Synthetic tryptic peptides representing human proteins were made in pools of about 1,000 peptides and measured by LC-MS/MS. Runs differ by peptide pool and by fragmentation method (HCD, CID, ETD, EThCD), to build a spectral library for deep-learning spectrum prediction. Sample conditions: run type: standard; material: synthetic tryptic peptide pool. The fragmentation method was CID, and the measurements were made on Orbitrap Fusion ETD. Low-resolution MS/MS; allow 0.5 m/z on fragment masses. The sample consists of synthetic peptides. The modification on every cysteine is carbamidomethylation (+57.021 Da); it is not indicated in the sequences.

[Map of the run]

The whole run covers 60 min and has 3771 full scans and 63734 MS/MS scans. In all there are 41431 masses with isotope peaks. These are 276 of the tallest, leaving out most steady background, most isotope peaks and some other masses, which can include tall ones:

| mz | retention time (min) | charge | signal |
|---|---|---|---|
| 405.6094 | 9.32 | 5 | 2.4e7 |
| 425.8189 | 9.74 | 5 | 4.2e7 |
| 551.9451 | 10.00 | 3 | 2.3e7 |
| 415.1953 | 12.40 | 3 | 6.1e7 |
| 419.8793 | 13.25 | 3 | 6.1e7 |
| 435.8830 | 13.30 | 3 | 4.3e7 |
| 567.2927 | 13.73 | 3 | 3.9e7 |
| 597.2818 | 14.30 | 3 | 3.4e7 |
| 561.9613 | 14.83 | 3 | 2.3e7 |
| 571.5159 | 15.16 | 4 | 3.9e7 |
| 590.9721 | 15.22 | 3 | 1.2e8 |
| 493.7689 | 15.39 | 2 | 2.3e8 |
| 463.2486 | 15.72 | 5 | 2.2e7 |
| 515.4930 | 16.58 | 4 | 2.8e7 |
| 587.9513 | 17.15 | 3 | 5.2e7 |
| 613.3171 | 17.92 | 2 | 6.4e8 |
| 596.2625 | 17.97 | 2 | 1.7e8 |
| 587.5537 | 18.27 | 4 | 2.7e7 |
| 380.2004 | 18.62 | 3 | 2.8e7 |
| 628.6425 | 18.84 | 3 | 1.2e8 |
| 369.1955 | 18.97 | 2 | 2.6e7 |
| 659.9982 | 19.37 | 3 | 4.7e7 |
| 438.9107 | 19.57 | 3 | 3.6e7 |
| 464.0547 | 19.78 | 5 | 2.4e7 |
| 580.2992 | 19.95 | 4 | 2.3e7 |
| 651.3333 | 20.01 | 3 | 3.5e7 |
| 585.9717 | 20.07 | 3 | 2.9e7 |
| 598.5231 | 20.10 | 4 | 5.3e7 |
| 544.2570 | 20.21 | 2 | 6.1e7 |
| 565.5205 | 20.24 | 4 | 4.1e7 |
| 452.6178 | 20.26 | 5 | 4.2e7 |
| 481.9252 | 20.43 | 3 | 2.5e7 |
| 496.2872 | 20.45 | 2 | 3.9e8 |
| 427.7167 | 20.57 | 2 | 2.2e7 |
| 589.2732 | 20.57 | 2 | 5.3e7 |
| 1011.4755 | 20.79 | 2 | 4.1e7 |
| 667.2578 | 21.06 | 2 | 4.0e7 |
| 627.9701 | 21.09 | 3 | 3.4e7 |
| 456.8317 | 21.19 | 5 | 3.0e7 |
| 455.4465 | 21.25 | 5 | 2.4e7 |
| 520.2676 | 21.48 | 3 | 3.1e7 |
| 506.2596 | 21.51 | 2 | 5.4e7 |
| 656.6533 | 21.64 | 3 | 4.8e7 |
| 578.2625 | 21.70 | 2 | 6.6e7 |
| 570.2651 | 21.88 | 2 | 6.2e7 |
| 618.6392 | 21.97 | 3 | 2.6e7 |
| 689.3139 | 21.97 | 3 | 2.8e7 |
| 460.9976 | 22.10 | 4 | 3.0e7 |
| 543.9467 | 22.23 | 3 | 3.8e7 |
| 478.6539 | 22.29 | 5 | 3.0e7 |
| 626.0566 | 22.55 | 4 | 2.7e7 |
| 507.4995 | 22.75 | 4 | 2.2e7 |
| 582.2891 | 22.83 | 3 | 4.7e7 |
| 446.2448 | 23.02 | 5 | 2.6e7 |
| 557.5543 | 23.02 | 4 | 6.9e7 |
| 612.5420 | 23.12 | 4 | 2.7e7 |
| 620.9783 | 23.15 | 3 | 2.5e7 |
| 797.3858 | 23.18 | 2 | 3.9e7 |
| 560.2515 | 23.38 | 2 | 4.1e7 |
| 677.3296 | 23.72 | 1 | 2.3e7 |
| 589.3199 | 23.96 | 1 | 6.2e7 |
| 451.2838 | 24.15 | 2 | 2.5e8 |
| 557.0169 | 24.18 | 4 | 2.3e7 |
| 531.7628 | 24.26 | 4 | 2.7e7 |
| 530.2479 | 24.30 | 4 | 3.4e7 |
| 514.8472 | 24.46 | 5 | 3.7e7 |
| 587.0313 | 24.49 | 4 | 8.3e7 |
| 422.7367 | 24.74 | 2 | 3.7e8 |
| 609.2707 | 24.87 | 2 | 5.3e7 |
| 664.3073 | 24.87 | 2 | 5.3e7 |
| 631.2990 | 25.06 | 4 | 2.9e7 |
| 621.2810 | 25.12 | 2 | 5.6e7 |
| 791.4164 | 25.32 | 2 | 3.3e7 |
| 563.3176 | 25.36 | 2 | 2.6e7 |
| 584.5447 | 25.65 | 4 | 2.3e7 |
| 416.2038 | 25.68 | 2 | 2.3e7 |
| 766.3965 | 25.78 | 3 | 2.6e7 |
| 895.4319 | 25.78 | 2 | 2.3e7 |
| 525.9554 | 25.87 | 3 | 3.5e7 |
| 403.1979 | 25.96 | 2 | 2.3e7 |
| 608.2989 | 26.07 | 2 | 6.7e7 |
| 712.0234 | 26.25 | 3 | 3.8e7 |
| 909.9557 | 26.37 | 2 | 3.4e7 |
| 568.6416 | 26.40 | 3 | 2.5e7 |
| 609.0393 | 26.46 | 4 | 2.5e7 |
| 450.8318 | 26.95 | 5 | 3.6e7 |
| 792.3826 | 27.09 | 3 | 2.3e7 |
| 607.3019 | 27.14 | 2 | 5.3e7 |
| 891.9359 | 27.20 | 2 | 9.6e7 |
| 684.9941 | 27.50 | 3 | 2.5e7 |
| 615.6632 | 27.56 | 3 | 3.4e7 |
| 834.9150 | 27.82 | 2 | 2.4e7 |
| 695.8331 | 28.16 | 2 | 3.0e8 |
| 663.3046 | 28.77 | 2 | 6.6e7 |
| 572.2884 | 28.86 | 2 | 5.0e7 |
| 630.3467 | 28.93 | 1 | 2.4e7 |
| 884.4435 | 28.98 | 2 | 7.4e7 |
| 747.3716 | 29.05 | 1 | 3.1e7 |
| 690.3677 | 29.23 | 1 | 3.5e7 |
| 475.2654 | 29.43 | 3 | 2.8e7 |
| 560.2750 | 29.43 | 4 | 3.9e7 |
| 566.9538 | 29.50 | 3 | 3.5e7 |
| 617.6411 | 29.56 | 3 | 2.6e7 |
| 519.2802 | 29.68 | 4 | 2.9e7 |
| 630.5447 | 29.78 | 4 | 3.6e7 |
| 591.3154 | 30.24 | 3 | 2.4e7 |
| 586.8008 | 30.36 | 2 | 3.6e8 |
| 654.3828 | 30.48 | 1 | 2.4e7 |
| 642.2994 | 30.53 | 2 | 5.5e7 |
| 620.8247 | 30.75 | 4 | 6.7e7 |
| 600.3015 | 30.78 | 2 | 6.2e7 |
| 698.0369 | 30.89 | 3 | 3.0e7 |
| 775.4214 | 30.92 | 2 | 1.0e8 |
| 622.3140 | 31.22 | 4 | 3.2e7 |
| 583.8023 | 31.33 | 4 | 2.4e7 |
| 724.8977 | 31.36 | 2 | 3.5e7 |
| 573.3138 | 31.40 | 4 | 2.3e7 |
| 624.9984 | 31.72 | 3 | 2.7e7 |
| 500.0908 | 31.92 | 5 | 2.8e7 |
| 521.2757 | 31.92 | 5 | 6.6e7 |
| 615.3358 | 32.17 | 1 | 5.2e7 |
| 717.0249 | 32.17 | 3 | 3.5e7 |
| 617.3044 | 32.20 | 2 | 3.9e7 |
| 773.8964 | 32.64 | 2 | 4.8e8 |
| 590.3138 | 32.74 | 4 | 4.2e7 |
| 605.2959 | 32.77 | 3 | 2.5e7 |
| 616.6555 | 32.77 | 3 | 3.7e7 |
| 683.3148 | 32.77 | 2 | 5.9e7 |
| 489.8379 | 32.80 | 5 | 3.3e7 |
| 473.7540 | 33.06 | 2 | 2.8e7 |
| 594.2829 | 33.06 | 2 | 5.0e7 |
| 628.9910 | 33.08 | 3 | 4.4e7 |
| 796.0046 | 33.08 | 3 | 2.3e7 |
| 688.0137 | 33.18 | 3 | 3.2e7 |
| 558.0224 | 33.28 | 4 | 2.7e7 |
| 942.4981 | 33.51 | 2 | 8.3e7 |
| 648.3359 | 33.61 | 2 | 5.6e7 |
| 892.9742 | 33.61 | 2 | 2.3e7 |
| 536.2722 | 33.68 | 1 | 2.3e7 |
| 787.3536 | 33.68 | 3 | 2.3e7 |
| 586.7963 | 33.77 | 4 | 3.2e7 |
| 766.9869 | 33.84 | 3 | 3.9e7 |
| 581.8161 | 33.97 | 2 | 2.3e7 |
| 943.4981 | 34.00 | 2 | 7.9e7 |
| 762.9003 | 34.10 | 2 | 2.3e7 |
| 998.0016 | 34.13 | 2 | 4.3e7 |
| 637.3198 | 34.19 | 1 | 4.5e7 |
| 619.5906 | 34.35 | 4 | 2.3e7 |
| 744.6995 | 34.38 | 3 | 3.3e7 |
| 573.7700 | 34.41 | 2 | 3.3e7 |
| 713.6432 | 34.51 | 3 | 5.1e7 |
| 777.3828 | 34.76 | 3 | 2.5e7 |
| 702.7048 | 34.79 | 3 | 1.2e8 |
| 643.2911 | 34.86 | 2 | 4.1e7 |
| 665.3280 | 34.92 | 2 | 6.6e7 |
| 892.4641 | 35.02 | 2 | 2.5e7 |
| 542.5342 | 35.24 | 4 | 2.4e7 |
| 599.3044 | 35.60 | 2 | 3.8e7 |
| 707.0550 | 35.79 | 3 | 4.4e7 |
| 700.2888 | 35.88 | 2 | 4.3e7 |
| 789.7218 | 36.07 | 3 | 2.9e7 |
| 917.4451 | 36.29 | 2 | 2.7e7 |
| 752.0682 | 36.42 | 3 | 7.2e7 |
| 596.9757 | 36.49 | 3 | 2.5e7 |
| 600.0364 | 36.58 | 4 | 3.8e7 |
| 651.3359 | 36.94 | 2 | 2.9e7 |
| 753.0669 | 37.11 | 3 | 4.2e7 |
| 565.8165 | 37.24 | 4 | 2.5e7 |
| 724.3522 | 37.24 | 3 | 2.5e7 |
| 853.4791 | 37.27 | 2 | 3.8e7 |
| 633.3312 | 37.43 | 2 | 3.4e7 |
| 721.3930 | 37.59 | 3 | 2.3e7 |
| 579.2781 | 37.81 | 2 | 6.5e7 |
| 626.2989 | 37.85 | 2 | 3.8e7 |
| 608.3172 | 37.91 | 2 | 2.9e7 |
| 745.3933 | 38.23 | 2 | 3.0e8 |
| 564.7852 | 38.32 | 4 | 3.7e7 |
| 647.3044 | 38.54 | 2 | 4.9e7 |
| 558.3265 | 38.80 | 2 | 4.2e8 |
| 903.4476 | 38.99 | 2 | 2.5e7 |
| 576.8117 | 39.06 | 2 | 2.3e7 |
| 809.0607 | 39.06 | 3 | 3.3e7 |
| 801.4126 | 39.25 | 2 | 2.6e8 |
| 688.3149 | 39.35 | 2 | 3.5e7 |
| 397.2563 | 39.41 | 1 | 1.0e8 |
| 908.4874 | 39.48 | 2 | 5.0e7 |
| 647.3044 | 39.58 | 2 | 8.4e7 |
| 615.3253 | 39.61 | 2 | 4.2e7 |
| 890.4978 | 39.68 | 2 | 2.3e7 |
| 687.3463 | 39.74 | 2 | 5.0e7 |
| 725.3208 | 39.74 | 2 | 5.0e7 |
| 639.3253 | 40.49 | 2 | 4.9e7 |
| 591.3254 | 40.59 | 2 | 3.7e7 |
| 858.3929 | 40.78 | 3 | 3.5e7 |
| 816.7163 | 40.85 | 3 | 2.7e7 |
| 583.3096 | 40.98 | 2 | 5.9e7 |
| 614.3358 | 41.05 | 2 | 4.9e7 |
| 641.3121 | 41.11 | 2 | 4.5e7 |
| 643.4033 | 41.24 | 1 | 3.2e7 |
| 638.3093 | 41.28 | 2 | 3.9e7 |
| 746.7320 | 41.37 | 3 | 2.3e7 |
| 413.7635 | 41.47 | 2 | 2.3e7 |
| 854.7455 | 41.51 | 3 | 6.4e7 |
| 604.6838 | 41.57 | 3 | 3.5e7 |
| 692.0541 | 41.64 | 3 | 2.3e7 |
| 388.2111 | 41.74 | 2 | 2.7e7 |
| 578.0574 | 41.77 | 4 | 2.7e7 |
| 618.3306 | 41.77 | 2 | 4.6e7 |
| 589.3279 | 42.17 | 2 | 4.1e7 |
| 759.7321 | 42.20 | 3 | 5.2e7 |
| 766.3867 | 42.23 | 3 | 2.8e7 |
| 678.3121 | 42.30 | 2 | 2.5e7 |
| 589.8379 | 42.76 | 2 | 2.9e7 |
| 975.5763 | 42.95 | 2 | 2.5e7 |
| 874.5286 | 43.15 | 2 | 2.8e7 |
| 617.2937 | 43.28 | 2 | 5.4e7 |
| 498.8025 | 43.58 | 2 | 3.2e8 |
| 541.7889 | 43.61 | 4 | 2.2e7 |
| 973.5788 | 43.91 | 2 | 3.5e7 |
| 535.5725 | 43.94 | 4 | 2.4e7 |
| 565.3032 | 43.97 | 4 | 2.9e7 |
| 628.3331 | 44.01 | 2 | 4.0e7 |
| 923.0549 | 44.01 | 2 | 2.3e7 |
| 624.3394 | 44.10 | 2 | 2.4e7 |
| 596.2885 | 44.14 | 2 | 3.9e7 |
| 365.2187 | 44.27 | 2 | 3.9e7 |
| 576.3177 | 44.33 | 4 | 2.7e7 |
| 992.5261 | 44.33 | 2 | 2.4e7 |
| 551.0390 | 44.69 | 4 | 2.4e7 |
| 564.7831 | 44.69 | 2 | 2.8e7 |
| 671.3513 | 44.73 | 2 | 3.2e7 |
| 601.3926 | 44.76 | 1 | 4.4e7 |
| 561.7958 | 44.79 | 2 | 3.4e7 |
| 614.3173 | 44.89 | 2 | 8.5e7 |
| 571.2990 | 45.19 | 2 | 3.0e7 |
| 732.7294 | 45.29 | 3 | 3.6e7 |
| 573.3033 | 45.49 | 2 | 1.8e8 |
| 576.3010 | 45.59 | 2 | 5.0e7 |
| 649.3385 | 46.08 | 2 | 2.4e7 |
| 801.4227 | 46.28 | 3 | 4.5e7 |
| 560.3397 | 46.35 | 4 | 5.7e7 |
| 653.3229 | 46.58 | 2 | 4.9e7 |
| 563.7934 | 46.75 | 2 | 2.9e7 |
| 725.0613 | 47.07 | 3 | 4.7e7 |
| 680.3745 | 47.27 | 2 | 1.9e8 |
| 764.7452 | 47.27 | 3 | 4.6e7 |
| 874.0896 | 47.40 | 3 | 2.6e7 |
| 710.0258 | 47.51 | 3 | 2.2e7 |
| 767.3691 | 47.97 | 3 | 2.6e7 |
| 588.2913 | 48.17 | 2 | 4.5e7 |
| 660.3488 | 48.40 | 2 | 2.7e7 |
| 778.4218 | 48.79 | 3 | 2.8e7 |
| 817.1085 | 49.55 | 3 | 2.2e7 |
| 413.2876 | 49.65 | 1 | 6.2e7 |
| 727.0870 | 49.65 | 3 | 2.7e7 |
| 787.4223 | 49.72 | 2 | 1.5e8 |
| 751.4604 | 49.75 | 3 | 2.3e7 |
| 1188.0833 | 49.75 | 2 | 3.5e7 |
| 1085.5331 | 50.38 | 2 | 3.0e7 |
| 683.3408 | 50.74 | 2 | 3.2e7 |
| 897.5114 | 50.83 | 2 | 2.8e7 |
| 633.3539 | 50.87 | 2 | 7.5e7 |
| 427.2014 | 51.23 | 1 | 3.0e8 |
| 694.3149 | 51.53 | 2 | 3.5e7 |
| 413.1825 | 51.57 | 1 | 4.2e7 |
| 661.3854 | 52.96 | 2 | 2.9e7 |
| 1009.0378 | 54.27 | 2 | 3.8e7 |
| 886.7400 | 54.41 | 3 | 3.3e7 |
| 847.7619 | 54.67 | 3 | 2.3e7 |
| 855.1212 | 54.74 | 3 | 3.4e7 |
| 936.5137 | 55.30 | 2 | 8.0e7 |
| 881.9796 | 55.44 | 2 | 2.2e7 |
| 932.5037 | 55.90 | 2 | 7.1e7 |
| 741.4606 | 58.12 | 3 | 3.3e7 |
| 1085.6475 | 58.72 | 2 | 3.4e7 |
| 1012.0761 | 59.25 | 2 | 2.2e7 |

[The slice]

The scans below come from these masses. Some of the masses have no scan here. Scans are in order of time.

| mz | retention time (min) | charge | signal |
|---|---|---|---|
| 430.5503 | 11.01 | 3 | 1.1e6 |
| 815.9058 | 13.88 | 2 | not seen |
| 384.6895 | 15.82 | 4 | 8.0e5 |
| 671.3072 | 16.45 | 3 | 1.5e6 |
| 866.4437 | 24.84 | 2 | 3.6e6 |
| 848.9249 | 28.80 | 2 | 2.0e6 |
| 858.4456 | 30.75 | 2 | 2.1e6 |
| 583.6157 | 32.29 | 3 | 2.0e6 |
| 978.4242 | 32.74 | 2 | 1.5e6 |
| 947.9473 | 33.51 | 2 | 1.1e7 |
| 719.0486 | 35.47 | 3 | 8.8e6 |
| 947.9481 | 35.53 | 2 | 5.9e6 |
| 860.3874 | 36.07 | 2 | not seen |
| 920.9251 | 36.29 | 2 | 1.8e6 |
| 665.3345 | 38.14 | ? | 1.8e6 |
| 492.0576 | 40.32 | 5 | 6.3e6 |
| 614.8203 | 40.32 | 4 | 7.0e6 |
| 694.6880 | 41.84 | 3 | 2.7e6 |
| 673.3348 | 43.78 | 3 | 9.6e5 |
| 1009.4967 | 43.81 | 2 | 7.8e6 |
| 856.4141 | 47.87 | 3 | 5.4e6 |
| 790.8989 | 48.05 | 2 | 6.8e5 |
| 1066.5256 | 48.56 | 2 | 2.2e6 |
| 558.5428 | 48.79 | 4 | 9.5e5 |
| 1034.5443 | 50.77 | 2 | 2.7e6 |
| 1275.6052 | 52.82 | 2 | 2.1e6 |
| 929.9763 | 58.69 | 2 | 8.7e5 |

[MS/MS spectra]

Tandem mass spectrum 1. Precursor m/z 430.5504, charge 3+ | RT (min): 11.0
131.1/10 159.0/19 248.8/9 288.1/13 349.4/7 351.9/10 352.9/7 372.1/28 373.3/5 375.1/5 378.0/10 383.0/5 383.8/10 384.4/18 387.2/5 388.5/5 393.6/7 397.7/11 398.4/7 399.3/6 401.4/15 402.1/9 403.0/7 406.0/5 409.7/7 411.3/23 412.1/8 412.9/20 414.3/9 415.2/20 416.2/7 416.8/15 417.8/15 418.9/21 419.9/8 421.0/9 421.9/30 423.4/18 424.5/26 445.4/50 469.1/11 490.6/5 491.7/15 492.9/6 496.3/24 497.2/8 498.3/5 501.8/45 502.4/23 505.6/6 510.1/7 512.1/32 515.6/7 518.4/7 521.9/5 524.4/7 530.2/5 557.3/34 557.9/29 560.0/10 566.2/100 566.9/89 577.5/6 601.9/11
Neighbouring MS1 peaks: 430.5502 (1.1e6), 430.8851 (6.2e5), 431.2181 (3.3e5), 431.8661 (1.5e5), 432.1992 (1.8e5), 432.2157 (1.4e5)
Peak assignments: 131.1 = a2; 159.0 = b2; 248.8 = y4(2+); 288.1 = b3; 397.7 = b8(2+); 401.4 = b4; 416.8 = y7(2+); 445.4 = y8(2+); 496.3 = y4; 497.2 = y4 13C; 501.8 = y9(2+); 566.2 = y10(2+); 601.9 = y11(2+)
Candidates, best first: {"SAELGHQAPSHR": "very high"}

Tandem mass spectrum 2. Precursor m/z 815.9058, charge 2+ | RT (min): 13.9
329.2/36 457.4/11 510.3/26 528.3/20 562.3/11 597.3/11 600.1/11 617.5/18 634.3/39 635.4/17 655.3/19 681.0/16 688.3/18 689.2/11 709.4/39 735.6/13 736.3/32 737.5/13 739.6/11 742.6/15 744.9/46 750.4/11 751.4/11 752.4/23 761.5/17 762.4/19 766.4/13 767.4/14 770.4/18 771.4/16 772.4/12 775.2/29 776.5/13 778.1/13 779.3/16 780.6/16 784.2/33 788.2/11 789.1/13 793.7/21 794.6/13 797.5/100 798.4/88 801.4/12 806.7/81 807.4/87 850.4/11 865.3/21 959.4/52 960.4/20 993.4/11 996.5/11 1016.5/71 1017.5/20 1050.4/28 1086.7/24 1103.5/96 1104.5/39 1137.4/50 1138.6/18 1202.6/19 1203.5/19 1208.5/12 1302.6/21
Peak assignments: 329.2 = y3; 457.4 = y4; 510.3 = b7-H2O; 528.3 = b7; 597.3 = b8-H2O; 681.0 = y14(2+); 688.3 = y6; 709.4 = y15(2+); 744.9 = y16(2+); 775.2 = y7; 780.6 = y17(2+); 806.7 = parent-H2O(2+); 959.4 = y9; 960.4 = y9 13C; 996.5 = b13-H2O; 1016.5 = y10; 1017.5 = y10 13C; 1103.5 = y11; 1104.5 = y11 13C; 1202.6 = y12; 1302.6 = b15
Candidates, best first: {"AAAGGTVSGPSSACKPGR": "very high"}

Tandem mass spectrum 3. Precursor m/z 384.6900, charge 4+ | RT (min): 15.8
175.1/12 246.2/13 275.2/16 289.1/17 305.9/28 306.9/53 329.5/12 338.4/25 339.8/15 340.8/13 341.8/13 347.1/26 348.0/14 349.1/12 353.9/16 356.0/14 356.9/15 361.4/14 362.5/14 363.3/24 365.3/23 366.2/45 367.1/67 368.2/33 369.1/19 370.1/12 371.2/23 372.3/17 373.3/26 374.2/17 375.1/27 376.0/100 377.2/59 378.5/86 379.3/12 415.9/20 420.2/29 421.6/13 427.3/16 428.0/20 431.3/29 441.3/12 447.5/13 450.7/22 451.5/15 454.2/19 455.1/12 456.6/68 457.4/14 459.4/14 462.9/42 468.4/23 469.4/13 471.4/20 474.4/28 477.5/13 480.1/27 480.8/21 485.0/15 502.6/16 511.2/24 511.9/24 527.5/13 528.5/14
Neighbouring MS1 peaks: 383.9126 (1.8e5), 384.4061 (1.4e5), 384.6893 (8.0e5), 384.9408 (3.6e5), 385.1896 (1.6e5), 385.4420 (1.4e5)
Peak assignments: 175.1 = y1; 246.2 = y2; 353.9 = b7(2+); 365.3 = y7(2+) or y3-H2O; 366.2 = y10(3+) or y3-NH3; 415.9 = y8(2+); 454.2 = y4; 456.6 = y13(3+); 468.4 = b10(2+)
Candidates, best first: {"PASPSHETGAFAHAR": "very high"}

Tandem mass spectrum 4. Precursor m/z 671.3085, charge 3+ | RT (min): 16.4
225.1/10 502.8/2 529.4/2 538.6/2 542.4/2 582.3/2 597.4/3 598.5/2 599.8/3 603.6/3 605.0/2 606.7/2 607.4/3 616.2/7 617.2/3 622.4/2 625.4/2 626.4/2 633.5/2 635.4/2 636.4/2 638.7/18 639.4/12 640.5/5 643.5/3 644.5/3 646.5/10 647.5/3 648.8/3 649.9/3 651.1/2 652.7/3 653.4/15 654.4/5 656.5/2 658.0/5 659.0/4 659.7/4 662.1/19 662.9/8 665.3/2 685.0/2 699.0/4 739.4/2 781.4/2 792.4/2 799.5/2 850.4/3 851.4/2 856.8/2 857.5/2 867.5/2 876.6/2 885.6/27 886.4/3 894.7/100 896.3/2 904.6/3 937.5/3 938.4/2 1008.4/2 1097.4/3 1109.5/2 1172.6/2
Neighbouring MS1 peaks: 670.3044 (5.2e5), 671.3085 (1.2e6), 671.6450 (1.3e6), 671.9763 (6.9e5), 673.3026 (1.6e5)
Peak assignments: 225.1 = b2; 502.8 = b9(2+); 616.2 = y7; 617.2 = y7 13C; 646.5 = b19(3+); 699.0 = b13(2+); 850.4 = y9; 885.6 = y18-H2O(2+) or b8-H2O; 894.7 = y18(2+); 904.6 = b18(2+); 937.5 = y10; 1008.4 = y11; 1109.5 = y12
Candidates, best first: {"SHPETLTHTASPHPGGAEEG": "high"}

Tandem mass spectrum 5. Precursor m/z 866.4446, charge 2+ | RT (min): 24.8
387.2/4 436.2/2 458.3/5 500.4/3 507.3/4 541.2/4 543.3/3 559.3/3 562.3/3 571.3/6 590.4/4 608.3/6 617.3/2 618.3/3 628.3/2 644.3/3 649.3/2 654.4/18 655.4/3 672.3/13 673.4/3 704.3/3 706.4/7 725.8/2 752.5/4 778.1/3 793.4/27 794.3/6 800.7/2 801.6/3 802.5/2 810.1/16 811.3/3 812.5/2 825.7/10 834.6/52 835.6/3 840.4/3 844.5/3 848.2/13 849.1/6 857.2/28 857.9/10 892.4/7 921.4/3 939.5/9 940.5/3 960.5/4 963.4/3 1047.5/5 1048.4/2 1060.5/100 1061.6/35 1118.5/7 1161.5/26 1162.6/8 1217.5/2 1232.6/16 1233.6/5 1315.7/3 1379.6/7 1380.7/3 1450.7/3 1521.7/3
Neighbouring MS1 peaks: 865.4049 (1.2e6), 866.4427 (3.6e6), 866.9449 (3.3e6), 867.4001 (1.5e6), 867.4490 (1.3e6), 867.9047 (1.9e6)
Peak assignments: 500.4 = b5; 543.3 = a6; 562.3 = y5; 571.3 = b6; 644.3 = a7; 649.3 = y6; 654.4 = b7-H2O; 655.4 = b7-H2O 13C; 672.3 = b7; 673.4 = b7 13C; 706.4 = y7; 793.4 = y8; 794.3 = y8 13C; 810.1 = y17(2+); 840.4 = b9; 857.2 = parent-H2O(2+); 892.4 = y9; 921.4 = b10-H2O; 939.5 = b10; 940.5 = b10 13C; 963.4 = y10; 1060.5 = y11; 1061.6 = y11 13C; 1161.5 = y12; 1162.6 = y12 13C; 1232.6 = y13; 1233.6 = y13 13C; 1379.6 = y14; 1380.7 = y14 13C; 1450.7 = y15; 1521.7 = y16
Candidates, best first: {"LPAAM[Oxidation]ATPAVSGSNSVSR": "high"}

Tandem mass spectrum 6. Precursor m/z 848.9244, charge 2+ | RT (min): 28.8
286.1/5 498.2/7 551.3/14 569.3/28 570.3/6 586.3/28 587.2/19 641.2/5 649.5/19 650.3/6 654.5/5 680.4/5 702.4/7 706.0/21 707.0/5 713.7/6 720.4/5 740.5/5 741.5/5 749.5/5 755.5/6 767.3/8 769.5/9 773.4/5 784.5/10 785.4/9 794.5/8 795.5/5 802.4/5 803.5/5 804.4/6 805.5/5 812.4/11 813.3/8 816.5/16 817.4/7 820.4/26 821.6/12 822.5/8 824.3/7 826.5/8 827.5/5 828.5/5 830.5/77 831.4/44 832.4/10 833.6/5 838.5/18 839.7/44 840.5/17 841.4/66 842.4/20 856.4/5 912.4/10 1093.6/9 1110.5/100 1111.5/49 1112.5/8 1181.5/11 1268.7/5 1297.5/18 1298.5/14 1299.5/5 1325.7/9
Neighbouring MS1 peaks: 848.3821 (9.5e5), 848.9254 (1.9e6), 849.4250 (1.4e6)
Peak assignments: 286.1 = y2-NH3; 498.2 = b7-H2O; 569.3 = b8-H2O or y4-NH3; 586.3 = y4; 587.2 = b8; 749.5 = y15(2+); 767.3 = b10-H2O; 820.4 = y17(2+); 824.3 = y7-NH3; 828.5 = a11; 838.5 = b11-H2O; 839.7 = parent-H2O(2+); 841.4 = y7; 842.4 = y7 13C; 856.4 = b11; 912.4 = y8; 1093.6 = b14-H2O or y10-NH3; 1110.5 = y10; 1181.5 = y11; 1268.7 = y12; 1325.7 = y13
Candidates, best first: {"GAAATGSAPTAPGTPWQR": "very high"}

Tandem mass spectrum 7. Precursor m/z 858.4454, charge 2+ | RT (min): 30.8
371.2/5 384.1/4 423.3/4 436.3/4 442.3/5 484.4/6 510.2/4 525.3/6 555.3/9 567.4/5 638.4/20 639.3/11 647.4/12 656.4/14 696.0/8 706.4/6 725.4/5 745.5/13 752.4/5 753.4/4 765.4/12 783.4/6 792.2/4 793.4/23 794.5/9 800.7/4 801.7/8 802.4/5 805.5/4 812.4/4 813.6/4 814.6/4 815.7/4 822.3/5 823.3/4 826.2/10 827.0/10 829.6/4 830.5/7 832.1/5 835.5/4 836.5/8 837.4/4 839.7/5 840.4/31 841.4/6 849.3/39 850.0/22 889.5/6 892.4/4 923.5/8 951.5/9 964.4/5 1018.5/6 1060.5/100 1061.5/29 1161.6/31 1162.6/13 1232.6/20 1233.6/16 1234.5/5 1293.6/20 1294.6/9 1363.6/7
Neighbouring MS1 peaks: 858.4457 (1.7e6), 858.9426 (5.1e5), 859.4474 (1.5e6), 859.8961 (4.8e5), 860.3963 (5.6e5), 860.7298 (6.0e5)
Against scan 5, the neutral mass is about 16.00 Da lighter. Recurring here: that scan's y7, y8, y9, y11, y12 and y13. Shifted by that mass: that scan's b5 to 484.4, b6 to 555.3, b7 to 656.4, b10 to 923.5, y14 to 1363.6.
Peak assignments: 484.4 = b5; 555.3 = b6; 638.4 = b7-H2O; 639.3 = b7-H2O 13C; 656.4 = b7; 706.4 = y7; 725.4 = a8; 793.4 = y8; 794.5 = y8 13C; 849.3 = parent-H2O(2+); 892.4 = y9; 923.5 = b10; 1060.5 = y11; 1061.5 = y11 13C; 1161.6 = y12; 1162.6 = y12 13C; 1232.6 = y13; 1233.6 = y13 13C; 1363.6 = y14
Candidates, best first: {"LPAAMATPAVSGSNSVSR": "very high"}

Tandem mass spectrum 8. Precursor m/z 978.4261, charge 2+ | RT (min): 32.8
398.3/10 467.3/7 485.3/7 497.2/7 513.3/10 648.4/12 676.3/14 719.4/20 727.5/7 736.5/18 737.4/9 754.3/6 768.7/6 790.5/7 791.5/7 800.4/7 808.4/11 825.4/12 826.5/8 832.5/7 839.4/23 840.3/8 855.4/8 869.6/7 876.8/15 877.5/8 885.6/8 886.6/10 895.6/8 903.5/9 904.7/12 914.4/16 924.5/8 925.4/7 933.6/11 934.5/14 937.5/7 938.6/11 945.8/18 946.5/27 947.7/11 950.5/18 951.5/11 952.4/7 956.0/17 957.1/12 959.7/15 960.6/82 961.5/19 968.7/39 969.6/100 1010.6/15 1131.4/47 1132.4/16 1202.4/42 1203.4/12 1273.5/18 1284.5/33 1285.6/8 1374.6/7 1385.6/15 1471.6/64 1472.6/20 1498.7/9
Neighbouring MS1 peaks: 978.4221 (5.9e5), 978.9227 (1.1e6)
Peak assignments: 398.3 = y4; 467.3 = b4-H2O; 485.3 = b4; 513.3 = y5; 676.3 = y6; 727.5 = y13-H2O(2+); 736.5 = b7-H2O or y13(2+); 754.3 = b7; 800.4 = y14(2+); 808.4 = b8-NH3; 825.4 = b8; 839.4 = y7; 840.3 = y7 13C; 914.4 = y16(2+); 950.5 = y8-H2O; 951.5 = y8-H2O 13C; 969.6 = parent-H2O(2+); 1131.4 = y9; 1132.4 = y9 13C; 1202.4 = y10; 1203.4 = y10 13C; 1273.5 = y11; 1374.6 = y12; 1471.6 = y13; 1472.6 = y13 13C
Candidates, best first: {"QLDQPTAAYEYYDAGNH": "very high"}

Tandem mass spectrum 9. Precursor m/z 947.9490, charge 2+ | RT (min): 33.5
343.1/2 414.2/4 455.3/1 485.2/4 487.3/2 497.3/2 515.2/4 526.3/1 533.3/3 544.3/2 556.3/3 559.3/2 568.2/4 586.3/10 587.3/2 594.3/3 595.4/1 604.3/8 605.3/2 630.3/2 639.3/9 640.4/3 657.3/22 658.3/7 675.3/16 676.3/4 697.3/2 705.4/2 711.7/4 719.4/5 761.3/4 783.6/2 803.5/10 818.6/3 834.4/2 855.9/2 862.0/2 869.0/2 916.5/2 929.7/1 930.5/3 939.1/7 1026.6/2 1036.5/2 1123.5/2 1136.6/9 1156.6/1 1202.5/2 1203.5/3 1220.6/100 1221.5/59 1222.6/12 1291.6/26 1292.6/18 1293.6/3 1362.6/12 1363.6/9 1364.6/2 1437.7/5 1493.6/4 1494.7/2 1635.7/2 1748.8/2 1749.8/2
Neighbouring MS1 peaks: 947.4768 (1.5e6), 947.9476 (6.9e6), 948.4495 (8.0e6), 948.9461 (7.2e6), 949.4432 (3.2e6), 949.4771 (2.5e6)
Peak assignments: 487.3 = y4; 515.2 = b6-H2O; 533.3 = b6; 586.3 = b7-H2O; 587.3 = b7-H2O 13C; 604.3 = b7; 605.3 = b7 13C; 657.3 = b8-H2O; 658.3 = b8-H2O 13C; 675.3 = b8; 676.3 = b8 13C; 705.4 = y6; 818.6 = y16(2+); 834.4 = y7; 939.1 = parent-H2O(2+); 1123.5 = y10; 1203.5 = y11-NH3; 1220.6 = y11; 1221.5 = y11 13C; 1291.6 = y12; 1292.6 = y12 13C; 1362.6 = y13; 1363.6 = y13 13C; 1493.6 = y14; 1748.8 = b18; 1749.8 = b18 13C
Candidates, best first: {"ATSAAMAAPSSDEAM[Oxidation]NLIK": "very high"}

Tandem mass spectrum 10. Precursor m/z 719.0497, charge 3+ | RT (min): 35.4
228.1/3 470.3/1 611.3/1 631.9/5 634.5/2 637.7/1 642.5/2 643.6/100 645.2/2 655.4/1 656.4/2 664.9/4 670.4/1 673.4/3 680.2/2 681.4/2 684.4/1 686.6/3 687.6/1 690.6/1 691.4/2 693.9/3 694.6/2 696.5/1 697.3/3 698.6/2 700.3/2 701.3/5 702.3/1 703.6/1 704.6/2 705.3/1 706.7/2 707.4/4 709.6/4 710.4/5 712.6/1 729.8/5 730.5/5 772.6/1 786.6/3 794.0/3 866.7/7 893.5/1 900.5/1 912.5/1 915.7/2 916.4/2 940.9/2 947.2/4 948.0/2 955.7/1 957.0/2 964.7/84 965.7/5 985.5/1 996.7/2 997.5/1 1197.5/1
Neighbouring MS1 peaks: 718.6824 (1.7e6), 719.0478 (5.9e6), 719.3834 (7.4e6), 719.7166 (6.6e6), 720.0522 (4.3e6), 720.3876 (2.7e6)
Peak assignments: 228.1 = b2; 631.9 = y12(2+); 643.6 = y18(3+); 686.6 = b13(2+); 697.3 = b6; 729.8 = y14(2+); 786.6 = y15(2+); 866.7 = y16(2+); 964.7 = y18(2+)
Candidates, best first: {"VQPVCLPVPGARPPPGTPCR": "very high"}

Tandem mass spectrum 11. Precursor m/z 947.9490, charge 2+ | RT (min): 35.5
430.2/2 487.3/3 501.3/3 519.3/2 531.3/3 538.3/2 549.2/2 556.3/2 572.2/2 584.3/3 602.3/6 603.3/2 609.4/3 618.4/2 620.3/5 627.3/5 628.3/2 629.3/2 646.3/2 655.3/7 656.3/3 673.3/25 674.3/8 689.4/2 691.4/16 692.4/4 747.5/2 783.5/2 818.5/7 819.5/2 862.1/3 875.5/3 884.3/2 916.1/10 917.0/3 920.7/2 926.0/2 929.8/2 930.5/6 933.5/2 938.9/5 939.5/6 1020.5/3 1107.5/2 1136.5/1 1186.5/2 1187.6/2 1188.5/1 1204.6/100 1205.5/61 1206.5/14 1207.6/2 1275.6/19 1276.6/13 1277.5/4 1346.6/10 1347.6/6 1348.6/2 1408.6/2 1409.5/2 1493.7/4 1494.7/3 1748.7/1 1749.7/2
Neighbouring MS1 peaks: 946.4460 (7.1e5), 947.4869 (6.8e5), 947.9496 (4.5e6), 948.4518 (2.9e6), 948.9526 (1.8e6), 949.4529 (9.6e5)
Peak assignments: 487.3 = y4; 531.3 = b6-H2O; 549.2 = b6; 602.3 = b7-H2O; 603.3 = b7-H2O 13C; 618.4 = y5; 620.3 = b7; 673.3 = b8-H2O; 674.3 = b8-H2O 13C; 689.4 = y6; 691.4 = b8; 692.4 = b8 13C; 862.1 = y17(2+); 875.5 = b10; 933.5 = y8; 938.9 = parent-H2O(2+); 1020.5 = y9; 1187.6 = y11-NH3; 1204.6 = y11; 1205.5 = y11 13C; 1206.5 = b13; 1207.6 = b13 13C; 1275.6 = y12; 1276.6 = y12 13C; 1277.5 = b14; 1346.6 = y13; 1347.6 = y13 13C; 1408.6 = b15; 1409.5 = b15 13C; 1493.7 = y14
Candidates, best first: {"ATSAAM[Oxidation]AAPSSDEAMNLIK": "very high"}

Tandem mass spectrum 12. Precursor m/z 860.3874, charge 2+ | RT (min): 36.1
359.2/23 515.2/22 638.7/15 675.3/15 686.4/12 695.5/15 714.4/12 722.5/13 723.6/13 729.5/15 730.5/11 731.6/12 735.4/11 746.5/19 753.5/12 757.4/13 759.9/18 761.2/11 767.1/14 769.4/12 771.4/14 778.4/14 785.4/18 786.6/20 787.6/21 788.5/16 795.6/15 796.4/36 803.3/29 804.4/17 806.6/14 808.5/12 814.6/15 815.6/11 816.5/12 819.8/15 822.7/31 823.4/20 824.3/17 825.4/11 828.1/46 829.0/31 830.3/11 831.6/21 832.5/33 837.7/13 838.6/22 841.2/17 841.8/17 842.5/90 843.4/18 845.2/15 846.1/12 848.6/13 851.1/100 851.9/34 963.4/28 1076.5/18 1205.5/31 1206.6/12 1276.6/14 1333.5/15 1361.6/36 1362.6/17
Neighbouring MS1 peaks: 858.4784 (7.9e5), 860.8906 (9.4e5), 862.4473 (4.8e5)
Peak assignments: 359.2 = y4 or a3; 515.2 = y5 or b4; 675.3 = y6; 729.5 = a6; 757.4 = b6; 803.3 = y7; 804.4 = y7 13C; 851.1 = parent-H2O(2+); 963.4 = y8; 1076.5 = y9; 1205.5 = y10; 1206.6 = y10 13C; 1333.5 = y11; 1361.6 = b10; 1362.6 = b10 13C
Candidates, best first: {"CLIQELCQCRPGEG": "very high"}

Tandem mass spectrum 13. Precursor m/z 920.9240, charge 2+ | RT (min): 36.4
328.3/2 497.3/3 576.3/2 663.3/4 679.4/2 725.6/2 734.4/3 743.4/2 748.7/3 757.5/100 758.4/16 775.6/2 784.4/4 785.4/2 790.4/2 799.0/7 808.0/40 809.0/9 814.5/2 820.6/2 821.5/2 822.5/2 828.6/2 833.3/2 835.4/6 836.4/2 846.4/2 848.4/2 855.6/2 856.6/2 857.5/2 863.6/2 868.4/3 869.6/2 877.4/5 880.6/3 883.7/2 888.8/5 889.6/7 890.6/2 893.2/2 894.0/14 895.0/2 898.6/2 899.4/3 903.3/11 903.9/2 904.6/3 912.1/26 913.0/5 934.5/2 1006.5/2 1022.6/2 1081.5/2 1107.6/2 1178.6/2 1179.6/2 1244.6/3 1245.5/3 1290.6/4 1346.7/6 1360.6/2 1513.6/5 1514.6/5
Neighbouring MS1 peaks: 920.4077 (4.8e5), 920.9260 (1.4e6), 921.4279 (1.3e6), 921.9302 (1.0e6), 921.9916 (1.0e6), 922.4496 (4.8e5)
Peak assignments: 328.3 = b3; 576.3 = y5; 663.3 = y6; 734.4 = y7; 757.5 = y14(2+); 799.0 = y15-H2O(2+); 808.0 = y15(2+); 835.4 = y8; 836.4 = y8 13C; 912.1 = parent-H2O(2+); 1006.5 = b9; 1107.6 = b10; 1178.6 = b11; 1179.6 = b11 13C; 1244.6 = y11; 1513.6 = y14; 1514.6 = y14 13C
Candidates, best first: {"LLTPGDYM[Oxidation]VTASAEGYH": "very high"}

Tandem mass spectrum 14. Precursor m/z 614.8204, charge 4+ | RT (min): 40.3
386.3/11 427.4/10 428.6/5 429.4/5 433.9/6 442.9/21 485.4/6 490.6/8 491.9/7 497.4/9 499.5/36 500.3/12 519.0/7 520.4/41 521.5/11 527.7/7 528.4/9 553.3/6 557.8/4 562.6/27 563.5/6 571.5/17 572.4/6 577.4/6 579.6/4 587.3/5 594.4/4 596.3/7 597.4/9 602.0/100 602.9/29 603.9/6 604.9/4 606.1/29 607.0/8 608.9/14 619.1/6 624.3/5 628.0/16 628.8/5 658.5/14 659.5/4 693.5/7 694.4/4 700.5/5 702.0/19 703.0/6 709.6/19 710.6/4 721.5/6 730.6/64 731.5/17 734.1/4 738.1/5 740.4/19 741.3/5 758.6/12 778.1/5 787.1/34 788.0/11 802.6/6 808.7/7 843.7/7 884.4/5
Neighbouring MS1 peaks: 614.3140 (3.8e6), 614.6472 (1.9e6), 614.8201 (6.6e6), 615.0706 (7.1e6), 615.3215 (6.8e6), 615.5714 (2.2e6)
Peak assignments: 386.3 = b6(2+); 427.4 = y7(2+); 442.9 = b7(2+); 497.4 = y4; 499.5 = b8(2+); 520.4 = y9(2+); 571.5 = b10(2+); 602.0 = y10(2+); 624.3 = b5; 628.0 = b11(2+); 658.5 = y11(2+); 693.5 = y6; 694.4 = y6 13C; 702.0 = y12(2+); 709.6 = b12(2+); 730.6 = y13(2+); 787.1 = y14(2+); 884.4 = b7
Candidates, best first: {"THTFHFLLGSIYGECPVPKPR": "very high"}

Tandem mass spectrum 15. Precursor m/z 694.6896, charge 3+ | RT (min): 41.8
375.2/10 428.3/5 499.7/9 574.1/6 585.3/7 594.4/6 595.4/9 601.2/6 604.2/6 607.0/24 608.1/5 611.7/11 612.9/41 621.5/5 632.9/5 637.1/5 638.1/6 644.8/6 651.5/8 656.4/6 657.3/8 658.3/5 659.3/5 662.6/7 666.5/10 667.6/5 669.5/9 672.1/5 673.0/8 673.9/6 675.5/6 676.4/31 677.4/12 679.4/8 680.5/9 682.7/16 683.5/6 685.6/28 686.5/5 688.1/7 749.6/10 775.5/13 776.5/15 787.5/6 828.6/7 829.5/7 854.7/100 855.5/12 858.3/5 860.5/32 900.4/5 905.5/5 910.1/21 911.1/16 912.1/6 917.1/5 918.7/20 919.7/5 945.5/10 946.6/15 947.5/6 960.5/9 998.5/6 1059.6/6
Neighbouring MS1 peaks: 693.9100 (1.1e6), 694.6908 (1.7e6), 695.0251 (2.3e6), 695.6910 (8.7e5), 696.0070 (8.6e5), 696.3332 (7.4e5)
Peak assignments: 375.2 = b3; 499.7 = y10(2+); 585.3 = b5; 612.9 = y12(2+) or y17(3+); 656.4 = y6; 669.5 = y13(2+); 749.6 = y14(2+); 787.5 = b14(2+); 854.7 = y16(2+); 858.3 = b7; 918.7 = y17(2+); 998.5 = y10
Candidates, best first: {"FVQPICLPEPGSTFPAGHK": "high"}

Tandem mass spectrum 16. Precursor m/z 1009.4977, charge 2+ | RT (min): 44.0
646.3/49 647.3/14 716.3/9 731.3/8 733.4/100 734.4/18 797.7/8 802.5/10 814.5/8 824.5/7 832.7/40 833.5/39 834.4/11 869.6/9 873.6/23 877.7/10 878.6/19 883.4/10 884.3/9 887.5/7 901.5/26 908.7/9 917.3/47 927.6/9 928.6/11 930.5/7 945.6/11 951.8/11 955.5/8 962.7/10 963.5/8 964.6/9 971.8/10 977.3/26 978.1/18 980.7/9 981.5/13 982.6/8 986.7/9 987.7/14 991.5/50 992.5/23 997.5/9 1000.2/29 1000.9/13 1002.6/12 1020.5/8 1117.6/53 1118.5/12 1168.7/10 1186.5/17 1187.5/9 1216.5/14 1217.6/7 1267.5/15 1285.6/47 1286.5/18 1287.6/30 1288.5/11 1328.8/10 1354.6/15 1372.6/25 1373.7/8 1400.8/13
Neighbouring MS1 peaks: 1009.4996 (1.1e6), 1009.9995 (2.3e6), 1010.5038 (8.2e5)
Peak assignments: 646.3 = y6; 647.3 = y6 13C; 716.3 = y7-NH3; 731.3 = b7; 733.4 = y7; 734.4 = y7 13C; 802.5 = b8; 883.4 = b9-H2O; 901.5 = b9; 945.6 = y9 or y18(2+); 1002.6 = y10; 1117.6 = y11; 1118.5 = y11 13C; 1186.5 = b12; 1187.5 = b12 13C; 1216.5 = y12; 1217.6 = y12 13C; 1267.5 = b13-H2O; 1285.6 = b13; 1286.5 = b13 13C; 1287.6 = y13; 1288.5 = y13 13C; 1354.6 = b14-H2O; 1372.6 = b14; 1373.7 = b14 13C; 1400.8 = y14
Candidates, best first: {"AGSSEWLAVDGLVSPSNNSK": "high"}

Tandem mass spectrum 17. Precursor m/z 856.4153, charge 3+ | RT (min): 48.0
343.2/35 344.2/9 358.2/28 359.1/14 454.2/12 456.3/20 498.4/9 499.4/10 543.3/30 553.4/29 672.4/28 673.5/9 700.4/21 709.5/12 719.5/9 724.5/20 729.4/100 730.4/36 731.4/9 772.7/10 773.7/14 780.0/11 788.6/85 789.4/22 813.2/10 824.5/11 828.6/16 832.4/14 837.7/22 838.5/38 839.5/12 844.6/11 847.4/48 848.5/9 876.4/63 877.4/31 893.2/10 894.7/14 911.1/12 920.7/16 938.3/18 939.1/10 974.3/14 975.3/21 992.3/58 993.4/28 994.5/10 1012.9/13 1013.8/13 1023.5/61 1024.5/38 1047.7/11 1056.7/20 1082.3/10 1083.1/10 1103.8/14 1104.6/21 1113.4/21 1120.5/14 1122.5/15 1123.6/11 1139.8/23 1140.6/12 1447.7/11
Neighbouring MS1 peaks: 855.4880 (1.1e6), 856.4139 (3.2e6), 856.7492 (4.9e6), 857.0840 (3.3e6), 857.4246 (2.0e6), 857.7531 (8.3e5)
Peak assignments: 343.2 = y3; 456.3 = y4; 543.3 = y5; 672.4 = y6; 673.5 = y6 13C; 724.5 = y13(2+); 729.4 = y7; 730.4 = y7 13C; 772.7 = b13(2+); 788.6 = y14(2+); 876.4 = y8; 877.4 = y8 13C; 893.2 = b7; 894.7 = y16(2+); 911.1 = b15-H2O(2+); 938.3 = y17(2+); 974.3 = b8-H2O; 975.3 = b8-NH3; 992.3 = b8; 993.4 = b8 13C; 1012.9 = b17(2+); 1023.5 = y9; 1024.5 = y9 13C; 1056.7 = b18(2+); 1082.3 = y19(2+); 1120.5 = b9; 1122.5 = y10; 1123.6 = y10 13C; 1139.8 = y20(2+); 1447.7 = y13
Candidates, best first: {"CEDCQSLVKPDIVFFGESLPAR": "very high"}

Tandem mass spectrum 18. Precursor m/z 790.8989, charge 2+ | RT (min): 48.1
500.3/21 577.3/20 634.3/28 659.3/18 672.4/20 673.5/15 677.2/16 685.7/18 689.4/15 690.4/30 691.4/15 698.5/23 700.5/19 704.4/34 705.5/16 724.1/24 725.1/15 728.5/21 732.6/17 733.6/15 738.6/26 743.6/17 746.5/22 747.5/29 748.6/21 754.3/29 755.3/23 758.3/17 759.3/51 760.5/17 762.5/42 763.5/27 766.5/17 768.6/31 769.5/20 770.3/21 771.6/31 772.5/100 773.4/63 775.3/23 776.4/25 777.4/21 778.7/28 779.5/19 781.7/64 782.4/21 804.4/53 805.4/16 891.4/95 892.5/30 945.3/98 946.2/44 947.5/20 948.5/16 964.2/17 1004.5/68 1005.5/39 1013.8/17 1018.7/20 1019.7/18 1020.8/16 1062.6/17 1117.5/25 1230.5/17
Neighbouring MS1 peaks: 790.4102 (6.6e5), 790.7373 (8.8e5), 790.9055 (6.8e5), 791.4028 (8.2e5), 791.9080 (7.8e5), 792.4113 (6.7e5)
Peak assignments: 577.3 = b5; 634.3 = y5; 672.4 = b6-H2O; 690.4 = b6; 691.4 = b6 13C; 747.5 = y6; 781.7 = parent-H2O(2+); 804.4 = y7; 805.4 = y7 13C; 891.4 = y8; 892.5 = y8 13C; 947.5 = b9; 1004.5 = y9; 1005.5 = y9 13C; 1062.6 = b10; 1117.5 = y10
Candidates, best first: {"YTAQLLSGLDYLHS": "very high"}

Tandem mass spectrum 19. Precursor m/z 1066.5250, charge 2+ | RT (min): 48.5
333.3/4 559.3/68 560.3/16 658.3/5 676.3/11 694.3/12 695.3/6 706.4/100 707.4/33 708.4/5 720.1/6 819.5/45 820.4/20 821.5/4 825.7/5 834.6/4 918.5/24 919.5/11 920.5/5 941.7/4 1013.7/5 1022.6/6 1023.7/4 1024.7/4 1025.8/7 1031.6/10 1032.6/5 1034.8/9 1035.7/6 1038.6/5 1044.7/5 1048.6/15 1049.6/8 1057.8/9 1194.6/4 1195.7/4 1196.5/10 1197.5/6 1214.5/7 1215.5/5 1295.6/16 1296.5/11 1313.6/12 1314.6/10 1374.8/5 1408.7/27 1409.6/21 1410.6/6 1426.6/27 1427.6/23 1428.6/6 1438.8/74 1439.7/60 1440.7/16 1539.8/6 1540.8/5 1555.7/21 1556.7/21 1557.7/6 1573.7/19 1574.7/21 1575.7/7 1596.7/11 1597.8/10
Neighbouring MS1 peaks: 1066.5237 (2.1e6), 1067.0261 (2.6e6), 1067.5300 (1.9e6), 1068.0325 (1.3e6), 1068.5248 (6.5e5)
Peak assignments: 333.3 = y3; 559.3 = y5; 560.3 = y5 13C; 676.3 = b7-H2O; 694.3 = b7; 695.3 = b7 13C; 706.4 = y6; 707.4 = y6 13C; 720.1 = y12(2+); 819.5 = y7; 820.4 = y7 13C; 834.6 = y15(2+); 918.5 = y8; 919.5 = y8 13C; 941.7 = y17(2+); 1013.7 = y9-H2O; 1031.6 = y9; 1032.6 = y9 13C; 1057.8 = parent-H2O(2+); 1194.6 = y10; 1196.5 = b11-H2O; 1197.5 = b11-H2O 13C; 1214.5 = b11; 1215.5 = b11 13C; 1295.6 = b12-H2O; 1296.5 = b12-H2O 13C; 1313.6 = b12; 1314.6 = b12 13C; 1408.7 = b13-H2O; 1409.6 = b13-H2O 13C; 1426.6 = b13; 1427.6 = b13 13C; 1438.8 = y12; 1439.7 = y12 13C; 1539.8 = y13; 1540.8 = y13 13C; 1555.7 = b14-H2O; 1556.7 = b14-H2O 13C; 1573.7 = b14; 1574.7 = b14 13C; 1596.7 = y14; 1597.8 = y14 13C
Candidates, best first: {"SYVDAGTPM[Oxidation]YLVIFPEGTR": "very high"}

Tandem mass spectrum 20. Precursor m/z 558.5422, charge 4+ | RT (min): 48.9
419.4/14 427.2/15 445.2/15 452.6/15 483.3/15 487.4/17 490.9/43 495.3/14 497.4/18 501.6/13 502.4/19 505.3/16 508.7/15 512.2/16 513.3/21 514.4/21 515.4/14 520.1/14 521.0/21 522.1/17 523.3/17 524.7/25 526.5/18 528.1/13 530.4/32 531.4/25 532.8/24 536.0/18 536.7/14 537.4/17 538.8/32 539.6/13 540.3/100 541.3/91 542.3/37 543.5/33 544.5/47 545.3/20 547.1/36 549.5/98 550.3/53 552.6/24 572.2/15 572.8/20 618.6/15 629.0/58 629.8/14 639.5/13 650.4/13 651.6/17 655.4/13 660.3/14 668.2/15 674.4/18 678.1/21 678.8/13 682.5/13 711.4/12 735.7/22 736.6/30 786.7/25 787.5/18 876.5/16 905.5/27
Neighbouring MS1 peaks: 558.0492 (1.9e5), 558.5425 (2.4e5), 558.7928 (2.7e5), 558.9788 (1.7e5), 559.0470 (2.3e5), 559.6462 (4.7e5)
Peak assignments: 513.3 = b5; 629.0 = y11(2+); 660.3 = b6; 786.7 = y14(2+) or y7; 876.5 = b8
Candidates, best first: {"PSIQSFTDVIGHYISGERPK": "high"}

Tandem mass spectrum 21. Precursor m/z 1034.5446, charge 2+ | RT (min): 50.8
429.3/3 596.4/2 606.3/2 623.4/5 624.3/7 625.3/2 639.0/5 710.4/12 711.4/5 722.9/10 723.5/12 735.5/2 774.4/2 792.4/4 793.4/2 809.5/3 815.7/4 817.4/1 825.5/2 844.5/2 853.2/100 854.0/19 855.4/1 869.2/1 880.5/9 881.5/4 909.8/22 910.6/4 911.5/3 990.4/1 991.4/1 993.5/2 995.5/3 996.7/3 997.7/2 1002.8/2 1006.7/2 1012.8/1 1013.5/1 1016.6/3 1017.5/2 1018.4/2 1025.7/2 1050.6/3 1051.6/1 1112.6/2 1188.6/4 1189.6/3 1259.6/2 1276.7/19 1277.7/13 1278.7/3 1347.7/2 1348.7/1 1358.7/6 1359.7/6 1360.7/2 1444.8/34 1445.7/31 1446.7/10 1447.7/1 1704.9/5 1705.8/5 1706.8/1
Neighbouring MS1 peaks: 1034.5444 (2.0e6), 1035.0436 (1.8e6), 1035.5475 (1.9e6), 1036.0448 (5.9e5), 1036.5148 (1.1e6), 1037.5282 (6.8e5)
Peak assignments: 623.4 = y6; 624.3 = b5; 625.3 = b5 13C; 639.0 = y13(2+); 710.4 = y7; 711.4 = y7 13C; 722.9 = y15(2+); 774.4 = b7-H2O; 792.4 = b7; 793.4 = b7 13C; 809.5 = y8; 853.2 = y17(2+); 880.5 = y9; 881.5 = y9 13C; 909.8 = y18(2+); 1050.6 = y11; 1051.6 = y11 13C; 1188.6 = b11; 1189.6 = b11 13C; 1276.7 = y13; 1277.7 = y13 13C; 1358.7 = b13; 1359.7 = b13 13C; 1444.8 = y15; 1704.9 = y17; 1705.8 = y17 13C
Candidates, best first: {"SYLPYPAPEGIAVSPLSLHG": "very high"}

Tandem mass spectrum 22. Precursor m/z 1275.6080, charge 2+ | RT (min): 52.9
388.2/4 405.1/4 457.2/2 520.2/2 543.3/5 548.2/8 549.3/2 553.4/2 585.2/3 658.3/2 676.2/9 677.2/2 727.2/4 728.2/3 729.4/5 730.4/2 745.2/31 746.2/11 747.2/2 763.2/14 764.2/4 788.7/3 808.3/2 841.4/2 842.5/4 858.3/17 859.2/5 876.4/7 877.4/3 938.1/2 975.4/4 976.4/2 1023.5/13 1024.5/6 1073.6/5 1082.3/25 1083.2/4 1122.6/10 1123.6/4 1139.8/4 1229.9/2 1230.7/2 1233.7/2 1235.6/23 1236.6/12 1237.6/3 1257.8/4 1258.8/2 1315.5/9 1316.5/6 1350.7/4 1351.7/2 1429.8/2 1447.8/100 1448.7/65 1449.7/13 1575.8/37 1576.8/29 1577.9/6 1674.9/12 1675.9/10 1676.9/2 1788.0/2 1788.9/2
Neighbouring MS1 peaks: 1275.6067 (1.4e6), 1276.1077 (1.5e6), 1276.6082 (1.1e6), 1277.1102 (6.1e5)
Peak assignments: no assignments
Candidates, best first: unknown

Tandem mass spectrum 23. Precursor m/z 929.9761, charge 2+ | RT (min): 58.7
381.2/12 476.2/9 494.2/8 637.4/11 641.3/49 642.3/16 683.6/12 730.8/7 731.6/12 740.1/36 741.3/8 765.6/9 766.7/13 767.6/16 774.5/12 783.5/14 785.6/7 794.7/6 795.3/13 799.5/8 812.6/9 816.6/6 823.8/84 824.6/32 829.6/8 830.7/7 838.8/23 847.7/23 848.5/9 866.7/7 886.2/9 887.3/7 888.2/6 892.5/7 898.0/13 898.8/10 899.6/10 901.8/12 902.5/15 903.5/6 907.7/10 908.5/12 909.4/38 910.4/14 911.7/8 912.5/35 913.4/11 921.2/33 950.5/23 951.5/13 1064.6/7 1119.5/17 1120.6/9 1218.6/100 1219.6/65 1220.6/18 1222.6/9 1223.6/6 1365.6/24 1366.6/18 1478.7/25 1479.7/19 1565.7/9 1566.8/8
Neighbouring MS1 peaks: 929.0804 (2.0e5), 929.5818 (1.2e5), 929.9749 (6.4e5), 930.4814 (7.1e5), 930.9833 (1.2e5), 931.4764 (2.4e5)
Peak assignments: 381.2 = y3; 476.2 = y4-H2O; 494.2 = y4; 637.4 = b6; 641.3 = y5; 642.3 = y5 13C; 740.1 = b14(2+); 783.5 = b15(2+); 795.3 = b8; 892.5 = b9-NH3; 909.4 = b9; 910.4 = b9 13C; 921.2 = parent-H2O(2+); 950.5 = y8; 951.5 = y8 13C; 1064.6 = y9; 1119.5 = b11; 1120.6 = b11 13C; 1218.6 = b12; 1219.6 = b12 13C; 1222.6 = y11; 1223.6 = y11 13C; 1365.6 = b13; 1366.6 = b13 13C; 1478.7 = b14; 1479.7 = b14 13C; 1565.7 = b15; 1566.8 = b15 13C
Candidates, best first: {"HSNLGQGTNPLVFLSQF": "very high"}

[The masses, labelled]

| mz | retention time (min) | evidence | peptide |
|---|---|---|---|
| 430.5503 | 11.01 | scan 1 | SAELGHQAPSHR |
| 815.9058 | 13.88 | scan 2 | AAAGGTVSGPSSACKPGR |
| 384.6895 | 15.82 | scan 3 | PASPSHETGAFAHAR |
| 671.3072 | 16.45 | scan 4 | SHPETLTHTASPHPGGAEEG |
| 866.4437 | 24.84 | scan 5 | LPAAM[Oxidation]ATPAVSGSNSVSR |
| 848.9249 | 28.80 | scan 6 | GAAATGSAPTAPGTPWQR |
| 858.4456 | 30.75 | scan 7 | LPAAMATPAVSGSNSVSR |
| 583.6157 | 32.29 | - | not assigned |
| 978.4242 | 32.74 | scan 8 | QLDQPTAAYEYYDAGNH |
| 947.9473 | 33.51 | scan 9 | ATSAAMAAPSSDEAM[Oxidation]NLIK |
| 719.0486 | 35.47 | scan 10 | VQPVCLPVPGARPPPGTPCR |
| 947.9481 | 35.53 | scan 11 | ATSAAM[Oxidation]AAPSSDEAMNLIK |
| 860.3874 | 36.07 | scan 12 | CLIQELCQCRPGEG |
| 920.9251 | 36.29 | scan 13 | LLTPGDYM[Oxidation]VTASAEGYH |
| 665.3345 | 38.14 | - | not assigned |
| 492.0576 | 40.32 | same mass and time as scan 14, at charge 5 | THTFHFLLGSIYGECPVPKPR |
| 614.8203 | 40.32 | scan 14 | THTFHFLLGSIYGECPVPKPR |
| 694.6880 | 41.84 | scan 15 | FVQPICLPEPGSTFPAGHK |
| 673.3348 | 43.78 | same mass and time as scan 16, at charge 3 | AGSSEWLAVDGLVSPSNNSK |
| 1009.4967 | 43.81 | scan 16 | AGSSEWLAVDGLVSPSNNSK |
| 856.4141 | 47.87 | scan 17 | CEDCQSLVKPDIVFFGESLPAR |
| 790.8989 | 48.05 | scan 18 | YTAQLLSGLDYLHS |
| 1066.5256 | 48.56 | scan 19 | SYVDAGTPM[Oxidation]YLVIFPEGTR |
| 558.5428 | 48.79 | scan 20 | PSIQSFTDVIGHYISGERPK |
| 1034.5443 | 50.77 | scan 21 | SYLPYPAPEGIAVSPLSLHG |
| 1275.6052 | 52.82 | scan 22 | not assigned |
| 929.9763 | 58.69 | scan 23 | HSNLGQGTNPLVFLSQF |